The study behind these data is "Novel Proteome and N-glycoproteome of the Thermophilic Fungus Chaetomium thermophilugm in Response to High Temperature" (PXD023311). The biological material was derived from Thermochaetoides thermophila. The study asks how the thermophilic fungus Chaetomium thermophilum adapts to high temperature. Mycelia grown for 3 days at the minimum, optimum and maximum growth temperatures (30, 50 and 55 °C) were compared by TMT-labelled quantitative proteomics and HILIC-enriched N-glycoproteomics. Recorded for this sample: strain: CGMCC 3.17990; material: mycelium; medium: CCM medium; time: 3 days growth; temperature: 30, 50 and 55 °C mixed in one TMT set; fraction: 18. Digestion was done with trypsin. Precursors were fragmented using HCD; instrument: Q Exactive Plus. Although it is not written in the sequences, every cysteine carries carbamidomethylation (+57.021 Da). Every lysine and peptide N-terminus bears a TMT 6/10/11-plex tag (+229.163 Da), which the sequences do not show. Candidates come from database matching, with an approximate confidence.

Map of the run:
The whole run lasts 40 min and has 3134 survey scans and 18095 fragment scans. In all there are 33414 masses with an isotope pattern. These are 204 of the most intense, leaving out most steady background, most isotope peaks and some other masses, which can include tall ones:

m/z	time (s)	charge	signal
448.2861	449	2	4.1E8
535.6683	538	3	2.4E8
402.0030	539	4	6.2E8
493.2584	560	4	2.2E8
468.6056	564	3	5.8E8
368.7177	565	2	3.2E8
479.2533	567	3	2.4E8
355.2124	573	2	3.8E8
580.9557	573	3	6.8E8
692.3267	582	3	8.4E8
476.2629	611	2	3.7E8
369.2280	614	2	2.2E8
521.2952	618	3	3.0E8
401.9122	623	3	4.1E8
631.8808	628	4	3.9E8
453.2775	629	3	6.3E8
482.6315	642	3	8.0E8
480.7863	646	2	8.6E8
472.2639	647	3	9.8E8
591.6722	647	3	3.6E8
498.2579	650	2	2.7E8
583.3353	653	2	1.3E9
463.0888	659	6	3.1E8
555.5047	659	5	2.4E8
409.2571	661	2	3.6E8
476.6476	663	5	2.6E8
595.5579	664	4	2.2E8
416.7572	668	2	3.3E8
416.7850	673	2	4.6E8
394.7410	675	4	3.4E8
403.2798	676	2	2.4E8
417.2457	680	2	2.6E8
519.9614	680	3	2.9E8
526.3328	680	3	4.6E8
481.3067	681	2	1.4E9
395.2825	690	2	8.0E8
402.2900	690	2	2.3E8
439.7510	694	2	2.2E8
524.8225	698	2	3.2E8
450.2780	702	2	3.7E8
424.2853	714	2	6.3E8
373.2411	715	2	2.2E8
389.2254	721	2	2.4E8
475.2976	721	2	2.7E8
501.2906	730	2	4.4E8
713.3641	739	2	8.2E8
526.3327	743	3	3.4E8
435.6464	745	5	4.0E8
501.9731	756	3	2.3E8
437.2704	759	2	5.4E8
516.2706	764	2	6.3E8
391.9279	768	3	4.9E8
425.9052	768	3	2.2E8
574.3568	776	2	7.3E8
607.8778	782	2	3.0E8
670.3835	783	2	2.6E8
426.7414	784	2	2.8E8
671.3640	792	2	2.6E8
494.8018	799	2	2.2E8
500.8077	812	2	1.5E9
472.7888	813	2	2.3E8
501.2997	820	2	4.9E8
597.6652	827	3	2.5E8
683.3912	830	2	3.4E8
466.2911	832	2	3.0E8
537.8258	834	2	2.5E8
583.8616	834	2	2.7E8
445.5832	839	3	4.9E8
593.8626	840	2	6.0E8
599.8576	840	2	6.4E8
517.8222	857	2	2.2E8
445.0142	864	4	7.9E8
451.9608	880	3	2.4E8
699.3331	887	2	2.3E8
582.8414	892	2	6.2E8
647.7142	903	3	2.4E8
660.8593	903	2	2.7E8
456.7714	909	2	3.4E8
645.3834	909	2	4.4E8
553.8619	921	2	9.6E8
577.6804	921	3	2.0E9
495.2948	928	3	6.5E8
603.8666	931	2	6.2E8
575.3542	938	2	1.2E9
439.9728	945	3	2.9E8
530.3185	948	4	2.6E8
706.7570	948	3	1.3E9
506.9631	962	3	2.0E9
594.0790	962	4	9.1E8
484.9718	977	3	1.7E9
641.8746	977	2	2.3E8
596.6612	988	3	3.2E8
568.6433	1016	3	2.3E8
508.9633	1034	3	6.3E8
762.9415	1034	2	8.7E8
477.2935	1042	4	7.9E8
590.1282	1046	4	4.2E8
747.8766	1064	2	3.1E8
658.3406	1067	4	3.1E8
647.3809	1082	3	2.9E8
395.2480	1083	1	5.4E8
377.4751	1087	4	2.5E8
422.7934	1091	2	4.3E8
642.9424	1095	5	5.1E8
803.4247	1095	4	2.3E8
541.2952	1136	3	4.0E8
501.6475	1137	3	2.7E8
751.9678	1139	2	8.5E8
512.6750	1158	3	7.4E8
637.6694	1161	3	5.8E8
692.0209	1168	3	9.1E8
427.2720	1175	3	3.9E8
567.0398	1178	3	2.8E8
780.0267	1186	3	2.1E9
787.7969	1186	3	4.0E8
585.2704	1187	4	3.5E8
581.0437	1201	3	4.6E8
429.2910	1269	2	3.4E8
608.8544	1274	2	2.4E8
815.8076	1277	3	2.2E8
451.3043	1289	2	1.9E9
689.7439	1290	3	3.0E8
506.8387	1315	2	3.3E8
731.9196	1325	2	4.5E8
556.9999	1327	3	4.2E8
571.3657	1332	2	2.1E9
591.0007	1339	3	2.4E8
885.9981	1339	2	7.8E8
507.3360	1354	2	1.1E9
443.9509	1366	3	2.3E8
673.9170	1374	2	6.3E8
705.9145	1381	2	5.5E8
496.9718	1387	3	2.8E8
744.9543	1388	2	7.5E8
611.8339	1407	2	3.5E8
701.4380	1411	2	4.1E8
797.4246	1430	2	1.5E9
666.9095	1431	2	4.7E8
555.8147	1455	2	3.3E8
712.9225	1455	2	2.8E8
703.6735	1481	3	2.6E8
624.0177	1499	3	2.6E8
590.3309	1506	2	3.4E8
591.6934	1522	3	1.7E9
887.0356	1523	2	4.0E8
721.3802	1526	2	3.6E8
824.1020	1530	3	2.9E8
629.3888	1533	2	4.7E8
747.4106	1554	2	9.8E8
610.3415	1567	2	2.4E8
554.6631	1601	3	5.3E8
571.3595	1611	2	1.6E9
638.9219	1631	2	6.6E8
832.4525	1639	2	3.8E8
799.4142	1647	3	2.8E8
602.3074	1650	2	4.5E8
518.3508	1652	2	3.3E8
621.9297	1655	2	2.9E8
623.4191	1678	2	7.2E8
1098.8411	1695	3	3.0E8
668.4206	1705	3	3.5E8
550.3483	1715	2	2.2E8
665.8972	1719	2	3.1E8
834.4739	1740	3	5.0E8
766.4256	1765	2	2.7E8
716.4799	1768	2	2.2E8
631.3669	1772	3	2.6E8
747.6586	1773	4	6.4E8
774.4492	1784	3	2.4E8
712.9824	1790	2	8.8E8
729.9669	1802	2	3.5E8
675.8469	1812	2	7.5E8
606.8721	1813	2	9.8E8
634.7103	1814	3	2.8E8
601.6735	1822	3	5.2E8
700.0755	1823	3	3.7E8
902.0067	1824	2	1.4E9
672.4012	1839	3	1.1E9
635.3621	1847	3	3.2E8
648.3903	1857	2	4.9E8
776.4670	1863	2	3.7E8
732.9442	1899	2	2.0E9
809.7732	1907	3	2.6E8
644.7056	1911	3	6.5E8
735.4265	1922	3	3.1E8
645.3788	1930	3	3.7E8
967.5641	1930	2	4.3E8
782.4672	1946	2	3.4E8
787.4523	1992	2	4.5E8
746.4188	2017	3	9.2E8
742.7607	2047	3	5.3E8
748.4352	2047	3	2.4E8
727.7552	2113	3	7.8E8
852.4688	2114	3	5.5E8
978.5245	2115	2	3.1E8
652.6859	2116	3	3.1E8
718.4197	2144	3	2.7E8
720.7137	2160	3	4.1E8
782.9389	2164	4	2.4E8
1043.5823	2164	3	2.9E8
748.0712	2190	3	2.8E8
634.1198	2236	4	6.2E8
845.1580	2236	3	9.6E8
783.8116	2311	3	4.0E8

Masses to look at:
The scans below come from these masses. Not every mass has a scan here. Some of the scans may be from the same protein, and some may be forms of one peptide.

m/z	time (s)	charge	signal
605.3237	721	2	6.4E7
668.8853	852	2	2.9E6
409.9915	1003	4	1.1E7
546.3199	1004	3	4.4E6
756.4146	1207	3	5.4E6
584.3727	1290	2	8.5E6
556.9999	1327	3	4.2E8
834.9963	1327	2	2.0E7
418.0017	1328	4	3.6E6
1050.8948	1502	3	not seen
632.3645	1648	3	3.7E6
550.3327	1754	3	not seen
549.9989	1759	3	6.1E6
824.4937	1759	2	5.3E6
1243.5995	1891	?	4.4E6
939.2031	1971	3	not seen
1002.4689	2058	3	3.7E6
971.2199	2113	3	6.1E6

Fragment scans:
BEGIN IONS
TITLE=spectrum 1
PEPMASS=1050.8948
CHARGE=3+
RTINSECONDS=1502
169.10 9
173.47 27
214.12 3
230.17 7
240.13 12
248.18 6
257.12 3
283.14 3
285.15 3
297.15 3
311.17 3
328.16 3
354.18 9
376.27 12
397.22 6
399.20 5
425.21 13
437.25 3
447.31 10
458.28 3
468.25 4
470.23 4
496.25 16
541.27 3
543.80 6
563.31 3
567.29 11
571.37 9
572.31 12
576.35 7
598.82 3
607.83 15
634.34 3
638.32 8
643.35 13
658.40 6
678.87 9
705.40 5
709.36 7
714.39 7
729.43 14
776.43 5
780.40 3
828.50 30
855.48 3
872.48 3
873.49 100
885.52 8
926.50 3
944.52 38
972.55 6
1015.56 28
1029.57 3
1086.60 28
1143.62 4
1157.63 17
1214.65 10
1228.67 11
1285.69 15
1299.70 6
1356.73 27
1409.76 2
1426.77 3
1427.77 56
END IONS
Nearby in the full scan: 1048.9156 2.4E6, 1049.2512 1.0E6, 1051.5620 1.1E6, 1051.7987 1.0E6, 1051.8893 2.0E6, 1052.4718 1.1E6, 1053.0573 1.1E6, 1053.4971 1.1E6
Ion assignments: [(169.10, "int AP"), (214.12, "int AAA"), (230.17, "intact tag"), (240.13, "int AAP"), (257.12, "int GGAA"), (285.15, "int AAAA"), (297.15, "int PAAG"), (311.17, "int AAAP"), (354.18, "int PAAGG"), (376.27, "y1"), (425.21, "int PAAGGA"), (437.25, "y6^2"), (447.31, "y2"), (458.28, "b2"), (543.80, "y9^2"), (571.37, "b3"), (576.35, "y3"), (658.40, "b4"), (705.40, "y4"), (714.39, "y14^2"), (729.43, "b5"), (776.43, "y5"), (828.50, "b6"), (855.48, "y6-18"), (873.49, "y6"), (885.52, "b7"), (926.50, "y7-18"), (944.52, "y7"), (972.55, "b8"), (1015.56, "y8"), (1029.57, "b9"), (1086.60, "b10"), (1143.62, "b11"), (1157.63, "y10"), (1214.65, "b12"), (1228.67, "y11"), (1285.69, "b13"), (1299.70, "y12"), (1356.73, "b14"), (1409.76, "b15-18"), (1427.77, "b15")]
Putative peptide: DLLSAVGSGGGAAAAPAAGGAAAAAAAPAEEAK (0.99)
Source protein: Large ribosomal subunit protein P1 (CTHT_0063710, G0SEG9, Chaetomium thermophilum)

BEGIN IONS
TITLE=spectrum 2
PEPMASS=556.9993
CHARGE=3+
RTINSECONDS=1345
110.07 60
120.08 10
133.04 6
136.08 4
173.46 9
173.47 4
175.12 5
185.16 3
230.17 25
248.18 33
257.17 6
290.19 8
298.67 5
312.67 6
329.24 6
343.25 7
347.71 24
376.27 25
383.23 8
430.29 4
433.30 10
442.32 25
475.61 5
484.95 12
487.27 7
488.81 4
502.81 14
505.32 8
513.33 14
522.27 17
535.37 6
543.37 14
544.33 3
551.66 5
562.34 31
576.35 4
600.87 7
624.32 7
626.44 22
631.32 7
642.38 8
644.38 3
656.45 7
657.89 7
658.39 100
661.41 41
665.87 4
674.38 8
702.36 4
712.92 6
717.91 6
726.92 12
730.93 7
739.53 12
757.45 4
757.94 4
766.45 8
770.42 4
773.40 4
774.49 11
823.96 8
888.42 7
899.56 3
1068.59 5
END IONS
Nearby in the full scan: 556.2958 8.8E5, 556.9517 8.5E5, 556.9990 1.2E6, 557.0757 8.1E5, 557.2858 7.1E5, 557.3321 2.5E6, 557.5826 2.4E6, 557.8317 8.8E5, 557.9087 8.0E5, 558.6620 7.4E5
Ion assignments: [(110.07, "imm(H)"), (133.04, "imm(C(cam))"), (230.17, "intact tag"), (257.17, "y2^2"), (343.25, "b1"), (376.27, "y1"), (442.32, "b2"), (513.33, "y2"), (626.44, "b4"), (642.38, "y3"), (739.53, "b5"), (899.56, "b6")]
Putative peptide: LVIALCQEHK (0.99)
Source protein: 40S ribosomal protein S12 (CTHT_0070080, G0SHH9, Chaetomium thermophilum)

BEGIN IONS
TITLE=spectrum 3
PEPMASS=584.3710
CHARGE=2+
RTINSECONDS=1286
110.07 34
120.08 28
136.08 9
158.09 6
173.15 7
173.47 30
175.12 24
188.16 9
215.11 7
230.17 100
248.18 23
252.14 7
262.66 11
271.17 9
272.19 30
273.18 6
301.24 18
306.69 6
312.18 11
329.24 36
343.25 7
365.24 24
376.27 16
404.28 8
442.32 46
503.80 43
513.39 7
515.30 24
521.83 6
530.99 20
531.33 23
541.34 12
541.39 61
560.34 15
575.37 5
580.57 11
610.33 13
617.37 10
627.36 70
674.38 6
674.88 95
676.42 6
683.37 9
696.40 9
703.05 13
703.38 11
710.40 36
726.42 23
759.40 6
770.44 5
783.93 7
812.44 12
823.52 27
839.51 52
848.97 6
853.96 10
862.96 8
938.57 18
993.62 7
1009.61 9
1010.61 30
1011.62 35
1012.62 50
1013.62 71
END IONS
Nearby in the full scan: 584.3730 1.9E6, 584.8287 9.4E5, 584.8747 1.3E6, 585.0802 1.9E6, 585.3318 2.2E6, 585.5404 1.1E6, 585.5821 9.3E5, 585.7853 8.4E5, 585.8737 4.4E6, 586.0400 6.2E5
Ion assignments: [(158.09, "y1-17"), (175.12, "y1"), (215.11, "y2-17"), (230.17, "intact tag"), (301.24, "a1"), (329.24, "b1"), (442.32, "b2"), (513.39, "a3"), (541.39, "b3"), (575.37, "p-18^2"), (610.33, "y7-17"), (627.36, "y7"), (726.42, "y8"), (823.52, "b7"), (839.51, "y9")]
Putative peptide: VLVPGAGLGR (0.99)
Source protein: carnosine N-methyltransferase (CTHT_0068100, G0SGZ4, Chaetomium thermophilum)

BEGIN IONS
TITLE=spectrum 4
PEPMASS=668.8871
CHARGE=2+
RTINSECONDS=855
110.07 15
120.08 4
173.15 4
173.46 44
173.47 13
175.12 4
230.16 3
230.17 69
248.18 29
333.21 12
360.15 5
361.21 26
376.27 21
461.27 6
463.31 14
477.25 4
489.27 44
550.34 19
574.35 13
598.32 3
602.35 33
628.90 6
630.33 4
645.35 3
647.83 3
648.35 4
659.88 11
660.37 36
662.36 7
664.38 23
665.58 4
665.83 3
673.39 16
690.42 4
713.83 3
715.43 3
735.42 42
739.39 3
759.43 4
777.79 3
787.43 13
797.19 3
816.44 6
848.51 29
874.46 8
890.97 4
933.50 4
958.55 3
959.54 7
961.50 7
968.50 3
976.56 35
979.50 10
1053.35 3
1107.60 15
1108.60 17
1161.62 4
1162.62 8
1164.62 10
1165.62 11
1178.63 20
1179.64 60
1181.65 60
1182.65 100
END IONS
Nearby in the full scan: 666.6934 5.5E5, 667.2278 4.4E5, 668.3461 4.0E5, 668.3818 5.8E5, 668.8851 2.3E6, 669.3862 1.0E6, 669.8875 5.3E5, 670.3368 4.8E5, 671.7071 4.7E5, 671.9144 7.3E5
Ion assignments: [(230.17, "intact tag"), (333.21, "a1"), (360.15, "int ANSS"), (361.21, "b1"), (376.27, "y1"), (461.27, "a2"), (463.31, "y2"), (489.27, "b2"), (550.34, "y3"), (574.35, "a3"), (602.35, "b3"), (659.88, "p-18^2"), (660.37, "p-17^2"), (664.38, "y4"), (673.39, "b4"), (735.42, "y5"), (787.43, "b5"), (848.51, "y6"), (874.46, "b6"), (933.50, "a7"), (958.55, "y7-18"), (959.54, "y7-17"), (961.50, "b7"), (976.56, "y7")]
Putative peptide: MQIANSSK (0.99)
Source protein: Autophagy-related protein 9 (CTHT_0048320, G0SAZ3, Chaetomium thermophilum)

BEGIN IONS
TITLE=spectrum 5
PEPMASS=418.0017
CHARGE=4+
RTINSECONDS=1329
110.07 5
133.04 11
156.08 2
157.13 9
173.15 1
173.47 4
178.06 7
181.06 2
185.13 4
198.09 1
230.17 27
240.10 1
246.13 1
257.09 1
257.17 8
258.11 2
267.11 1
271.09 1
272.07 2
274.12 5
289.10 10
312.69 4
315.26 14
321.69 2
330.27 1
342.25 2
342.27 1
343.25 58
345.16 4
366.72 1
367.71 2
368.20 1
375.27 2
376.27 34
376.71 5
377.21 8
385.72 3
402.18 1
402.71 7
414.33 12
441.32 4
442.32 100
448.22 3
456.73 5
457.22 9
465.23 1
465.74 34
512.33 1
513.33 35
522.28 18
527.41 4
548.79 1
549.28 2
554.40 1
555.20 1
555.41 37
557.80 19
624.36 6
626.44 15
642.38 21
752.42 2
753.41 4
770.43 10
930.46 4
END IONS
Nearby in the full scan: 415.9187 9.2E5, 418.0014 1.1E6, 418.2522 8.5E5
Same neutral mass as scan 2, in a different charge state and at about the same time. Recurring here: scan 2's b1, b2, b4, y1, y2, y2^2 and y3.
Ion assignments: [(110.07, "imm(H)"), (133.04, "imm(C(cam))"), (157.13, "int IA-28"), (185.13, "int IA"), (230.17, "intact tag"), (240.10, "int QE-18"), (246.13, "int LC-28"), (257.17, "y2^2"), (258.11, "int QE"), (267.11, "int EH"), (274.12, "int LC"), (289.10, "int CQ"), (312.69, "y3-18^2"), (315.26, "a1"), (321.69, "y3^2"), (343.25, "b1"), (345.16, "int ALC"), (376.27, "y1"), (376.71, "y4-18^2"), (377.21, "y4-17^2"), (385.72, "y4^2"), (402.18, "int LCQ"), (414.33, "a2"), (442.32, "b2"), (456.73, "y5-18^2"), (457.22, "y5-17^2"), (465.74, "y5^2"), (513.33, "y2"), (522.28, "y6^2"), (527.41, "a3"), (548.79, "y7-18^2"), (549.28, "y7-17^2"), (555.20, "int CQEH"), (555.41, "b3"), (557.80, "y7^2"), (624.36, "y3-18"), (626.44, "b4"), (642.38, "y3"), (752.42, "y4-18"), (753.41, "y4-17"), (770.43, "y4"), (930.46, "y5")]
Putative peptide: LVIALCQEHK (0.99)
Source protein: 40S ribosomal protein S12 (CTHT_0070080, G0SHH9, Chaetomium thermophilum)

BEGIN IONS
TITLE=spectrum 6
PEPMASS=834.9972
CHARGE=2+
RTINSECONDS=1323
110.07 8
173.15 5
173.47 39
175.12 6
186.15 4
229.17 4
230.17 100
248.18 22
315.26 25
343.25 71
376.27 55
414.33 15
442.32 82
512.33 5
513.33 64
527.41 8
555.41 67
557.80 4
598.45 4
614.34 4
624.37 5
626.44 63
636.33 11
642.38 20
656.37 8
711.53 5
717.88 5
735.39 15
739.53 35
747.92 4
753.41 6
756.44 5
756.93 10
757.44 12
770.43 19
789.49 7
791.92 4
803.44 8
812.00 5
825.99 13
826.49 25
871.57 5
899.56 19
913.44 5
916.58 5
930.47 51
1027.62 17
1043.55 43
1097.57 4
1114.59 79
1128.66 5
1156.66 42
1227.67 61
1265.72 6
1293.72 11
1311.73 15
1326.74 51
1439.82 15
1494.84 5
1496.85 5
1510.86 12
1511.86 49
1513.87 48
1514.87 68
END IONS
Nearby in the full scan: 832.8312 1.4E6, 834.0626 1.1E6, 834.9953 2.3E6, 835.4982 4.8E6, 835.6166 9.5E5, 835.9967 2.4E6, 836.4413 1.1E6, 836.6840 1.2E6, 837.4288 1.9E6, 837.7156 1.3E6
The same neutral mass as scan 5, at another charge and at about the same time. Recurring here: scan 5's b3, b4, y1, y2, y3, y4, y5 and y7^2.
Ion assignments: [(110.07, "imm(H)"), (230.17, "intact tag"), (315.26, "a1"), (343.25, "b1"), (376.27, "y1"), (414.33, "a2"), (442.32, "b2"), (513.33, "y2"), (527.41, "a3"), (555.41, "b3"), (557.80, "y7^2"), (598.45, "a4"), (614.34, "y8^2"), (624.37, "y3-18"), (626.44, "b4"), (642.38, "y3"), (711.53, "a5"), (739.53, "b5"), (753.41, "y4-17"), (770.43, "y4"), (825.99, "p-18^2"), (826.49, "p-18^2 isotope"), (871.57, "a6"), (899.56, "b6"), (913.44, "y5-17"), (930.47, "y5"), (1027.62, "b7"), (1043.55, "y6"), (1114.59, "y7"), (1128.66, "a8"), (1156.66, "b8"), (1227.67, "y8"), (1265.72, "a9"), (1293.72, "b9"), (1326.74, "y9")]
Putative peptide: LVIALCQEHK (0.99)
Source protein: 40S ribosomal protein S12 (CTHT_0070080, G0SHH9, Chaetomium thermophilum)

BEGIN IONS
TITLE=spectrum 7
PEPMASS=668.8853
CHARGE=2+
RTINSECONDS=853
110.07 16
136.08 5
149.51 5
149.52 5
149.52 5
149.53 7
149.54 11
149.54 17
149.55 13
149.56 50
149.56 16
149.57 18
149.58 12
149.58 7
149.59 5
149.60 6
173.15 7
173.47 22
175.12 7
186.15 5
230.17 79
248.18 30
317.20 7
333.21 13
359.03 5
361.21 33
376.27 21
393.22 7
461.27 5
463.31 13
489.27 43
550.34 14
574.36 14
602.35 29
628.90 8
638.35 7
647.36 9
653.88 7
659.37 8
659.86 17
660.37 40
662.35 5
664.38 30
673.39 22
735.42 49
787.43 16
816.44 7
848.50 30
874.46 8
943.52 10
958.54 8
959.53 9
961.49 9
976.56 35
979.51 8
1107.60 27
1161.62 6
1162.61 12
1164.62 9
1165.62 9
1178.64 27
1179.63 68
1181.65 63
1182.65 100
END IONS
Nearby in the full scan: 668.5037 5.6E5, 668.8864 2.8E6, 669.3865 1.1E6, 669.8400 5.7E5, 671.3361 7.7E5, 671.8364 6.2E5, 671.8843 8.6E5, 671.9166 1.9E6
Same precursor as scan 4 and at about the same time. The peaks in common include that scan's b7, y1, y2, y3, y4, y5, y6 and y7.
Ion assignments: [(230.17, "intact tag"), (333.21, "a1"), (361.21, "b1"), (376.27, "y1"), (461.27, "a2"), (463.31, "y2"), (489.27, "b2"), (550.34, "y3"), (574.36, "a3"), (602.35, "b3"), (647.36, "y4-17"), (660.37, "p-17^2"), (664.38, "y4"), (673.39, "b4"), (735.42, "y5"), (787.43, "b5"), (848.50, "y6"), (874.46, "b6"), (958.54, "y7-18"), (959.53, "y7-17"), (961.49, "b7"), (976.56, "y7")]
Putative peptide: MQIANSSK (0.99)
Source protein: Autophagy-related protein 9 (CTHT_0048320, G0SAZ3, Chaetomium thermophilum)

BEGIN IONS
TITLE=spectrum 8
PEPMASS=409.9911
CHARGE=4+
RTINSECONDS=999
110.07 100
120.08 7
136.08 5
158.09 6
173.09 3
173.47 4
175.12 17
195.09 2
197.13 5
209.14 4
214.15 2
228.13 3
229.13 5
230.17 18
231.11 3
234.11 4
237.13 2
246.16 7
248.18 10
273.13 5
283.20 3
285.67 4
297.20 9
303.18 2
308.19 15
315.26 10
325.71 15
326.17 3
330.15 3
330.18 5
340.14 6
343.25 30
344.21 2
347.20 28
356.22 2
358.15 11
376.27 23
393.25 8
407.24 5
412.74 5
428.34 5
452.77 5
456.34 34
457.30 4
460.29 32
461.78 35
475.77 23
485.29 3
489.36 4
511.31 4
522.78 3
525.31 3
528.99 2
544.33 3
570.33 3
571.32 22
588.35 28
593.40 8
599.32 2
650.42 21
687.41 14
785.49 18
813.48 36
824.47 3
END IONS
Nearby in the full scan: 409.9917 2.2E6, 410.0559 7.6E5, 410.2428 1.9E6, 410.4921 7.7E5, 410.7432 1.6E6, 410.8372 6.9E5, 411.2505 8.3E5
Ion assignments: [(110.07, "imm(H)"), (136.08, "imm(Y)"), (158.09, "y1-17"), (173.09, "int TA"), (175.12, "y1"), (195.09, "int HG"), (209.14, "int HV-28"), (228.13, "int VQ"), (229.13, "y2-17"), (230.17, "intact tag"), (237.13, "int HV"), (246.16, "y2"), (285.67, "y5-18^2"), (297.20, "b3^2"), (315.26, "a1"), (325.71, "b4^2"), (330.18, "y3-17"), (343.25, "b1"), (344.21, "y6^2"), (347.20, "y3"), (358.15, "int HGY"), (407.24, "b5^2"), (412.74, "y7^2"), (428.34, "a2"), (456.34, "b2"), (460.29, "y4"), (475.77, "b6^2"), (522.78, "y9^2"), (525.31, "b7^2"), (570.33, "y5-18"), (571.32, "y5-17"), (588.35, "y5"), (593.40, "b3"), (650.42, "b4"), (687.41, "y6"), (785.49, "a5"), (813.48, "b5"), (824.47, "y7")]
Putative peptide: LLHGYHVQITAR (0.99)
Source protein: Putative actin binding protein (CTHT_0059400, G0SER2, Chaetomium thermophilum)

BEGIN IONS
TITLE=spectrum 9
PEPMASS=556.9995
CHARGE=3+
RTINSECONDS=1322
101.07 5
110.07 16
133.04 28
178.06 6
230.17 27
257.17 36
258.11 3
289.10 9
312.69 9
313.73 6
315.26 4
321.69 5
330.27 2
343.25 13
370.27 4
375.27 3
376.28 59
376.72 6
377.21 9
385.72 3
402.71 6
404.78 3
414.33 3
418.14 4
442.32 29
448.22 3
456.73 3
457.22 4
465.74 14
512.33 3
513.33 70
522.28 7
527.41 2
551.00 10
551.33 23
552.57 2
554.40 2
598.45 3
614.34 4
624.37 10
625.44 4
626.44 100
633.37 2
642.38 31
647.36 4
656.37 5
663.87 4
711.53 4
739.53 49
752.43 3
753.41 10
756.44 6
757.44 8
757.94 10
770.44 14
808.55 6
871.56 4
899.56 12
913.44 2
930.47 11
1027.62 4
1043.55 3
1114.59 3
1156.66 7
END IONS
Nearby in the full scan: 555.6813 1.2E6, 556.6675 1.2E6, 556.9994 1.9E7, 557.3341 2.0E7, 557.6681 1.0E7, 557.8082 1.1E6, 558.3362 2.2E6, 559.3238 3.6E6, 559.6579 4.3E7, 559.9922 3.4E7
Same precursor as scan 2 and at about the same time. Recurring here: scan 2's b2, b4, b5, b6, y1, y2, y2^2 and y3.
Ion assignments: [(101.07, "imm(Q)"), (110.07, "imm(H)"), (133.04, "imm(C(cam))"), (230.17, "intact tag"), (257.17, "y2^2"), (258.11, "int QE"), (289.10, "int CQ"), (312.69, "y3-18^2"), (315.26, "a1"), (321.69, "y3^2"), (343.25, "b1"), (376.28, "y1"), (376.72, "y4-18^2"), (377.21, "y4-17^2"), (385.72, "y4^2"), (414.33, "a2"), (418.14, "int CQE"), (442.32, "b2"), (456.73, "y5-18^2"), (457.22, "y5-17^2"), (465.74, "y5^2"), (513.33, "y2"), (522.28, "y6^2"), (527.41, "a3"), (551.00, "p-18^3"), (551.33, "p-17^3"), (598.45, "a4"), (614.34, "y8^2"), (624.37, "y3-18"), (626.44, "b4"), (642.38, "y3"), (647.36, "b9^2"), (663.87, "y9^2"), (711.53, "a5"), (739.53, "b5"), (752.43, "y4-18"), (753.41, "y4-17"), (770.44, "y4"), (871.56, "a6"), (899.56, "b6"), (913.44, "y5-17"), (930.47, "y5"), (1027.62, "b7"), (1043.55, "y6"), (1114.59, "y7"), (1156.66, "b8")]
Putative peptide: LVIALCQEHK (0.99)
Source protein: 40S ribosomal protein S12 (CTHT_0070080, G0SHH9, Chaetomium thermophilum)

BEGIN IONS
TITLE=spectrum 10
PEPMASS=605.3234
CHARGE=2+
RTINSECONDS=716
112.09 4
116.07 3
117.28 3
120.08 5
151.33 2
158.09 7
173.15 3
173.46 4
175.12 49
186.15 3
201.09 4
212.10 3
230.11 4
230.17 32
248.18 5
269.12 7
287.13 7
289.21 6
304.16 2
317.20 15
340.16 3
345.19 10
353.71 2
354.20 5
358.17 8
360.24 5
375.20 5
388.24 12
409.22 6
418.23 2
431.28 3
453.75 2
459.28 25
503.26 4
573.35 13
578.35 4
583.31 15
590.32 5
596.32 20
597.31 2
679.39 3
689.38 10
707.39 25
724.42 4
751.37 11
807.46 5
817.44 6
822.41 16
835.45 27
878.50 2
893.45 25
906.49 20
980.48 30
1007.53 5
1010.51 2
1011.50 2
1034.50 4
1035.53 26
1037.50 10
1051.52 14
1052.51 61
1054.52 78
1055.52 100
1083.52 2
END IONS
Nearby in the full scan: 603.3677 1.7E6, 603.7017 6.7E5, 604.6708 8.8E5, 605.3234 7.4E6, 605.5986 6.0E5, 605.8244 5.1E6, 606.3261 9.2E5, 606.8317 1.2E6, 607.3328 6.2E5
Ion assignments: [(112.09, "imm(R-17)"), (120.08, "imm(F)"), (158.09, "y1-17"), (175.12, "y1"), (201.09, "int AE"), (212.10, "int TQ-18"), (230.11, "int TQ"), (230.17, "intact tag"), (287.13, "y2-17"), (289.21, "a1"), (304.16, "y2"), (317.20, "b1"), (358.17, "y3-17"), (360.24, "a2"), (375.20, "y3"), (388.24, "b2"), (431.28, "a3"), (459.28, "b3"), (503.26, "y4"), (596.32, "p-18^2"), (679.39, "a5"), (689.38, "b5-18"), (707.39, "b5"), (751.37, "y6"), (807.46, "a6"), (817.44, "b6-18"), (822.41, "y7"), (835.45, "b6"), (893.45, "y8"), (906.49, "b7"), (1007.53, "a8"), (1035.53, "b8")]
Putative peptide: SAAFTQAER (0.99)
Source protein: Putative actin binding protein (CTHT_0059400, G0SER2, Chaetomium thermophilum)

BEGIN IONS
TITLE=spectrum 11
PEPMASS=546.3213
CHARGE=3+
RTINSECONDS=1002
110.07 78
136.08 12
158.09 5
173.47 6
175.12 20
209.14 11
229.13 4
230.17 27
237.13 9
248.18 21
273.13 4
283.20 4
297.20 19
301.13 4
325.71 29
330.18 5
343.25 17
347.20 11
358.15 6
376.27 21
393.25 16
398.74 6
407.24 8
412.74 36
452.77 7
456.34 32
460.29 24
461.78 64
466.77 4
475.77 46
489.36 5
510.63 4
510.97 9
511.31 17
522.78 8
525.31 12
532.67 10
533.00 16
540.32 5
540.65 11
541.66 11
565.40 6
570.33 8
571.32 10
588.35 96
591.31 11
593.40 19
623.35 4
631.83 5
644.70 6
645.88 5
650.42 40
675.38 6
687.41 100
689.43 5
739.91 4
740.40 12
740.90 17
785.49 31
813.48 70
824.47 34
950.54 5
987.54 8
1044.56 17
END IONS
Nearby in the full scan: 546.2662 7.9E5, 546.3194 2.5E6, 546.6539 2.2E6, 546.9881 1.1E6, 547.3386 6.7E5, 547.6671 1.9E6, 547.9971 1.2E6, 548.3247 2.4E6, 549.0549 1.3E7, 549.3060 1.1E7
Same neutral mass as scan 8, at another charge and at about the same time. The peaks in common include that scan's y1, y3, y4, y5, y6, y7, y7^2 and y9^2.
Ion assignments: [(110.07, "imm(H)"), (136.08, "imm(Y)"), (158.09, "y1-17"), (175.12, "y1"), (209.14, "int HV-28"), (229.13, "y2-17"), (230.17, "intact tag"), (237.13, "int HV"), (273.13, "int YH-28"), (297.20, "b3^2"), (301.13, "int YH"), (325.71, "b4^2"), (330.18, "y3-17"), (343.25, "b1"), (347.20, "y3"), (358.15, "int HGY"), (407.24, "b5^2"), (412.74, "y7^2"), (456.34, "b2"), (460.29, "y4"), (466.77, "b6-18^2"), (475.77, "b6^2"), (522.78, "y9^2"), (525.31, "b7^2"), (540.32, "p-18^3"), (540.65, "p-17^3"), (565.40, "a3"), (570.33, "y5-18"), (571.32, "y5-17"), (588.35, "y5"), (591.31, "y10^2"), (593.40, "b3"), (645.88, "b9^2"), (650.42, "b4"), (687.41, "y6"), (785.49, "a5"), (813.48, "b5"), (824.47, "y7"), (950.54, "b6"), (987.54, "y8"), (1044.56, "y9")]
Putative peptide: LLHGYHVQITAR (0.99)
Source protein: Putative actin binding protein (CTHT_0059400, G0SER2, Chaetomium thermophilum)

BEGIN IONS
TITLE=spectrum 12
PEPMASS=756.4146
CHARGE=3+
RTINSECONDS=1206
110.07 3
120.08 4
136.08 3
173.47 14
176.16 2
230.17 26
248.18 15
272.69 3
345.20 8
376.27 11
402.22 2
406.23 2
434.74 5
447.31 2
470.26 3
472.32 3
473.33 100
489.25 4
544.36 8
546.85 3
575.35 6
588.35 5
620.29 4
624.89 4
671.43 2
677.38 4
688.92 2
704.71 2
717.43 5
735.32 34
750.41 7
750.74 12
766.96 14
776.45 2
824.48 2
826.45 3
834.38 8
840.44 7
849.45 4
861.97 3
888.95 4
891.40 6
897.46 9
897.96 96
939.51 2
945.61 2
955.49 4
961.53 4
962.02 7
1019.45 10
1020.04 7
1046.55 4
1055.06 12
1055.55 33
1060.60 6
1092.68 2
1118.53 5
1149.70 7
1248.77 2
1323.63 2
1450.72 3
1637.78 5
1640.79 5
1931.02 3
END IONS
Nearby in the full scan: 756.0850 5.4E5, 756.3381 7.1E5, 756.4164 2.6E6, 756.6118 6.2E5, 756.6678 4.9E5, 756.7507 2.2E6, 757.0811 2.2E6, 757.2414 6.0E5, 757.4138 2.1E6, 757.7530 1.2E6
Ion assignments: [(120.08, "imm(F)"), (230.17, "intact tag"), (345.20, "b1"), (376.27, "y1"), (402.22, "b2"), (473.33, "y2"), (489.25, "b3"), (546.85, "y5^2"), (575.35, "y6^2"), (588.35, "y3"), (620.29, "b4"), (624.89, "y7^2"), (677.38, "int GFKD"), (688.92, "y8^2"), (717.43, "y9^2"), (735.32, "b5"), (750.41, "p-18^3"), (750.74, "p-17^3"), (766.96, "y10^2"), (824.48, "y11^2"), (834.38, "b6"), (840.44, "b12^2"), (888.95, "b13-18^2"), (891.40, "b7"), (897.96, "b13^2"), (945.61, "y4"), (962.02, "y14^2"), (1092.68, "y5"), (1118.53, "b9"), (1149.70, "y6"), (1248.77, "y7")]
Putative peptide: DGSMDVGQVGFKDPK (0.99)
Source protein: NFACT RNA-binding domain-containing protein (CTHT_0002520, G0RZC9, Chaetomium thermophilum)

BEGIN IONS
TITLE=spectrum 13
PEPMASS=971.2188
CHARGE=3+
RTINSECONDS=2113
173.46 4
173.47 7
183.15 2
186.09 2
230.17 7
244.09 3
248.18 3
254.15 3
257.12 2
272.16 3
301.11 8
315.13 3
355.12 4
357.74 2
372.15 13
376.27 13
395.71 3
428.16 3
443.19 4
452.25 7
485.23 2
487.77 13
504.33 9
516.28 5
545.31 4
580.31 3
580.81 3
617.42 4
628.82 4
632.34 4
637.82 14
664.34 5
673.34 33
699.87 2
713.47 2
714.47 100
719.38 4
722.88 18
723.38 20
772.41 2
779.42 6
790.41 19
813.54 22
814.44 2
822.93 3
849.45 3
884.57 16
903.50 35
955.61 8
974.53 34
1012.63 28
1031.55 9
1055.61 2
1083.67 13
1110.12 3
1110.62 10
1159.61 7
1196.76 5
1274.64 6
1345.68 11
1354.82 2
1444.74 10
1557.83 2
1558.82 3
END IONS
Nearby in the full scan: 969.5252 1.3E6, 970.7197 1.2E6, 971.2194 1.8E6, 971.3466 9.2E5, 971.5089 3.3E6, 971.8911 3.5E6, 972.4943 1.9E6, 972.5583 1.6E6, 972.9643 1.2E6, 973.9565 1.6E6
Ion assignments: [(186.09, "int GQ"), (230.17, "intact tag"), (244.09, "int QD"), (254.15, "int SAL-18"), (257.12, "int AGQ"), (272.16, "int SAL"), (301.11, "int GQD"), (315.13, "int QDA"), (357.74, "y4^2"), (372.15, "int AGQD"), (376.27, "y1"), (504.33, "y2"), (545.31, "b3"), (617.42, "y3"), (632.34, "b4"), (714.47, "y4"), (719.38, "b5"), (772.41, "b6-18"), (790.41, "b6"), (813.54, "y5"), (884.57, "y6"), (903.50, "b7"), (955.61, "y7"), (974.53, "b8"), (1012.63, "y8"), (1031.55, "b9"), (1083.67, "y9"), (1159.61, "b10"), (1196.76, "y10"), (1274.64, "b11"), (1345.68, "b12"), (1354.82, "y12"), (1444.74, "b13"), (1557.83, "b14"), (1558.82, "b14 isotope")]
Putative peptide: DSLSSALAGQDAVISALAGAAVPLQK (0.99)
Source protein: NmrA-like domain-containing protein (CTHT_0018190, G0S2R5, Chaetomium thermophilum)

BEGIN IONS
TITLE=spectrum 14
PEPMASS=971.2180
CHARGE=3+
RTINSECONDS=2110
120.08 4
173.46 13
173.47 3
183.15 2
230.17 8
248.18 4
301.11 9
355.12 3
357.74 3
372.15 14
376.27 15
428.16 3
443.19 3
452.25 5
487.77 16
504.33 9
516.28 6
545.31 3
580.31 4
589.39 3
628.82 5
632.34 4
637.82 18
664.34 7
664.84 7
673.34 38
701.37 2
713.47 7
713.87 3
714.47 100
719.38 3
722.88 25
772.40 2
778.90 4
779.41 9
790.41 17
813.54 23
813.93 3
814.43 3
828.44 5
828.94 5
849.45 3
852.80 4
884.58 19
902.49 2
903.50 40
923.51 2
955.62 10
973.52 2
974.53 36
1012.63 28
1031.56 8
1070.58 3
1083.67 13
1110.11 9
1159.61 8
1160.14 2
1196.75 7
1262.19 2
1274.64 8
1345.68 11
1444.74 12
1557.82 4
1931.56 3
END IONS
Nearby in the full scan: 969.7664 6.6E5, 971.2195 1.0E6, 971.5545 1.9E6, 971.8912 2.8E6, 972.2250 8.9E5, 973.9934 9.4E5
The same precursor as scan 13 and at about the same time. Recurring here: that scan's y4, y4^2, y5, y6, y7, y8, y9 and y10.
Ion assignments: [(230.17, "intact tag"), (301.11, "int GQD"), (357.74, "y4^2"), (372.15, "int AGQD"), (376.27, "y1"), (504.33, "y2"), (545.31, "b3"), (632.34, "b4"), (701.37, "b5-18"), (714.47, "y4"), (719.38, "b5"), (772.40, "b6-18"), (790.41, "b6"), (813.54, "y5"), (884.58, "y6"), (903.50, "b7"), (955.62, "y7"), (974.53, "b8"), (1012.63, "y8"), (1031.56, "b9"), (1083.67, "y9"), (1159.61, "b10"), (1196.75, "y10"), (1274.64, "b11"), (1345.68, "b12"), (1444.74, "b13"), (1557.82, "b14")]
Putative peptide: DSLSSALAGQDAVISALAGAAVPLQK (0.99)
Source protein: NmrA-like domain-containing protein (CTHT_0018190, G0S2R5, Chaetomium thermophilum)

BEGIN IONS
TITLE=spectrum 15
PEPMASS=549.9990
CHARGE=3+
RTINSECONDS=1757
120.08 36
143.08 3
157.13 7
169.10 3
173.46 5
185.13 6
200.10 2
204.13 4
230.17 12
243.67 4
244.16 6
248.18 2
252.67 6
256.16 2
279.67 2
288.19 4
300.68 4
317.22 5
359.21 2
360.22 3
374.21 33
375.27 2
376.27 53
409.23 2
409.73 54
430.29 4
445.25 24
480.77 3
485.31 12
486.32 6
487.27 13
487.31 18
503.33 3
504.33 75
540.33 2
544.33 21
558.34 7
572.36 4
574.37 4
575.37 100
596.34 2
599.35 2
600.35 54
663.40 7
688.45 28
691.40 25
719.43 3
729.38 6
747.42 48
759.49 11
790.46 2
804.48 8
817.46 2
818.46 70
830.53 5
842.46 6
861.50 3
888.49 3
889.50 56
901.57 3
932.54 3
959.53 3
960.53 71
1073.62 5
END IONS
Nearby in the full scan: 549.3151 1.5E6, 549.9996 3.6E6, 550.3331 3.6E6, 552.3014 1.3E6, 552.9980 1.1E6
Ion assignments: [(120.08, "imm(F)"), (143.08, "int AA"), (157.13, "int AL-28"), (185.13, "int AL"), (200.10, "int AQ"), (230.17, "intact tag"), (244.16, "y2-17^2"), (252.67, "y2^2"), (256.16, "int AAL"), (279.67, "y3-17^2"), (288.19, "y3^2"), (359.21, "b1"), (376.27, "y1"), (487.27, "b2"), (487.31, "y2-17"), (504.33, "y2"), (544.33, "p-17^3"), (558.34, "y3-17"), (572.36, "a3"), (575.37, "y3"), (600.35, "b3"), (688.45, "y4"), (719.43, "a4"), (747.42, "b4"), (759.49, "y5"), (790.46, "a5"), (818.46, "b5"), (830.53, "y6"), (861.50, "a6"), (889.50, "b6"), (901.57, "y7"), (932.54, "a7"), (960.53, "b7"), (1073.62, "b8")]
Putative peptide: EQLFAAALAQK (0.99)
Source protein: mitogen-activated protein kinase (CTHT_0016570, G0S2A7, Chaetomium thermophilum)

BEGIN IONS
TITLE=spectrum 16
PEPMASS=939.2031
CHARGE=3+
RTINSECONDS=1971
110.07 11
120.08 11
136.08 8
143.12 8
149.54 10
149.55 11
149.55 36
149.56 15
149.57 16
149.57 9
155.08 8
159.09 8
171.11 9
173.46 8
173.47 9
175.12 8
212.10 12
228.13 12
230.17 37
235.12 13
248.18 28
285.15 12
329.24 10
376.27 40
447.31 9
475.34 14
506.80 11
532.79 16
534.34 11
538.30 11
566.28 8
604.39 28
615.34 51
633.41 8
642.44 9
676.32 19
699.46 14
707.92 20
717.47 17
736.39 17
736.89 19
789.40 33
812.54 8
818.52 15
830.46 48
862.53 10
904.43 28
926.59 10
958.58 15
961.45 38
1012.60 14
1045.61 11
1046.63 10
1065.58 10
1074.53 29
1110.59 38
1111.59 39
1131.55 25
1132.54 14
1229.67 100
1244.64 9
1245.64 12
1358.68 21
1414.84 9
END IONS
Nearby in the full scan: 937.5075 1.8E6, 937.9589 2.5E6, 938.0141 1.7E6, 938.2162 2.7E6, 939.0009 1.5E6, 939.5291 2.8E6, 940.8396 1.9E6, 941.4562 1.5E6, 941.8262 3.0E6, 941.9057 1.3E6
Ion assignments: [(110.07, "imm(H)"), (230.17, "intact tag"), (329.24, "b1"), (376.27, "y1"), (532.79, "b7^2"), (830.46, "b5"), (958.58, "y7"), (1045.61, "y8")]
Putative peptide: VLCLDPHVPNLLAVSPGVDLTK (0.40); else GVLGRHYSLVKYFGWM[+15.9949]AK (0.05)
Source protein: SAM-dependent MTase RsmB/NOP-type domain-containing protein (CTHT_0027460, G0S752, Chaetomium thermophilum), if the peptide is right

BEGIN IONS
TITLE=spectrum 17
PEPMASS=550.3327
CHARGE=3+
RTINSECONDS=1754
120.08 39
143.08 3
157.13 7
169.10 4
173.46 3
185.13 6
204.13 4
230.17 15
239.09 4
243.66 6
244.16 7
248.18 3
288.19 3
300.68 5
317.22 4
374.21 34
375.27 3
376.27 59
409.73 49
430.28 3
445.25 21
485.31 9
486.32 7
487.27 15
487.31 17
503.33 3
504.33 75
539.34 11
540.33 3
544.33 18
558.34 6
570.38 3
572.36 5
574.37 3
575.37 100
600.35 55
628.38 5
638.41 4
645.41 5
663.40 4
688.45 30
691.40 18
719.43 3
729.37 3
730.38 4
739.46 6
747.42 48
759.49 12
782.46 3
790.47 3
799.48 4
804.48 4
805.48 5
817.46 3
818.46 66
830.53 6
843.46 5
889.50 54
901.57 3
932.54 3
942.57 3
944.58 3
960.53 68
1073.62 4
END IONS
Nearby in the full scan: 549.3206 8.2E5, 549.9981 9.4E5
Ion assignments: [(120.08, "imm(F)"), (143.08, "int AA"), (157.13, "int AL-28"), (185.13, "int AL"), (230.17, "intact tag"), (244.16, "y2-17^2"), (288.19, "y3^2"), (376.27, "y1"), (487.27, "b2"), (487.31, "y2-17"), (504.33, "y2"), (544.33, "p-17^3"), (558.34, "y3-17"), (572.36, "a3"), (575.37, "y3"), (600.35, "b3"), (688.45, "y4"), (719.43, "a4"), (747.42, "b4"), (759.49, "y5"), (790.47, "a5"), (818.46, "b5"), (830.53, "y6"), (889.50, "b6"), (901.57, "y7"), (932.54, "a7"), (960.53, "b7"), (1073.62, "b8")]
Putative peptide: EQLFAAALAQK as its M+1 isotope (0.99)
Source protein: mitogen-activated protein kinase (CTHT_0016570, G0S2A7, Chaetomium thermophilum)

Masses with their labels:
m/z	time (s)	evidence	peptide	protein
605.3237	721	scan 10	SAAFTQAER	Putative actin binding protein (G0SER2)
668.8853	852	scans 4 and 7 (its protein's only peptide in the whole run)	MQIANSSK	Autophagy-related protein 9 (G0SAZ3) (rests on one peptide)
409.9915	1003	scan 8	LLHGYHVQITAR	Putative actin binding protein (G0SER2)
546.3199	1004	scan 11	LLHGYHVQITAR	Putative actin binding protein (G0SER2)
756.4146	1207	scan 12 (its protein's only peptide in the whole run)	DGSMDVGQVGFKDPK	NFACT RNA-binding domain-containing protein (G0RZC9) (rests on one peptide)
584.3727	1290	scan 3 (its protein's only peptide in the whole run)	VLVPGAGLGR	carnosine N-methyltransferase (G0SGZ4) (rests on one peptide)
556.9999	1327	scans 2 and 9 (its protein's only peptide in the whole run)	LVIALCQEHK	40S ribosomal protein S12 (G0SHH9) (rests on one peptide)
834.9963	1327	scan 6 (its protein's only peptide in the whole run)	LVIALCQEHK	40S ribosomal protein S12 (G0SHH9) (rests on one peptide)
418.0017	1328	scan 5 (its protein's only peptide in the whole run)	LVIALCQEHK	40S ribosomal protein S12 (G0SHH9) (rests on one peptide)
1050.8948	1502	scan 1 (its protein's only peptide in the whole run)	DLLSAVGSGGGAAAAPAAGGAAAAAAAPAEEAK	Large ribosomal subunit protein P1 (G0SEG9) (rests on one peptide)
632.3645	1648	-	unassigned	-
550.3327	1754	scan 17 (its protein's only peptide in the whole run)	EQLFAAALAQK as its M+1 isotope	mitogen-activated protein kinase (G0S2A7) (rests on one peptide)
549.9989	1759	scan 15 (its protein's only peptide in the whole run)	EQLFAAALAQK	mitogen-activated protein kinase (G0S2A7) (rests on one peptide)
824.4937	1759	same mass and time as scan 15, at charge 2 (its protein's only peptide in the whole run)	EQLFAAALAQK	mitogen-activated protein kinase (G0S2A7) (rests on one peptide)
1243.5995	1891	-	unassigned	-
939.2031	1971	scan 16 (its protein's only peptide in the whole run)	VLCLDPHVPNLLAVSPGVDLTK (only a guess)	SAM-dependent MTase RsmB/NOP-type domain-containing protein (G0S752), if the peptide is right (rests on one peptide)
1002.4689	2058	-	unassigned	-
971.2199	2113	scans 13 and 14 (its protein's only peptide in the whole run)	DSLSSALAGQDAVISALAGAAVPLQK	NmrA-like domain-containing protein (G0S2R5) (rests on one peptide)

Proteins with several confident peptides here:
- Scans 8, 10 and 11: 2 peptides of Putative actin binding protein (CTHT_0059400, G0SER2, Chaetomium thermophilum). These scans cover residues 126-137 and 326-334 of its 789 residues.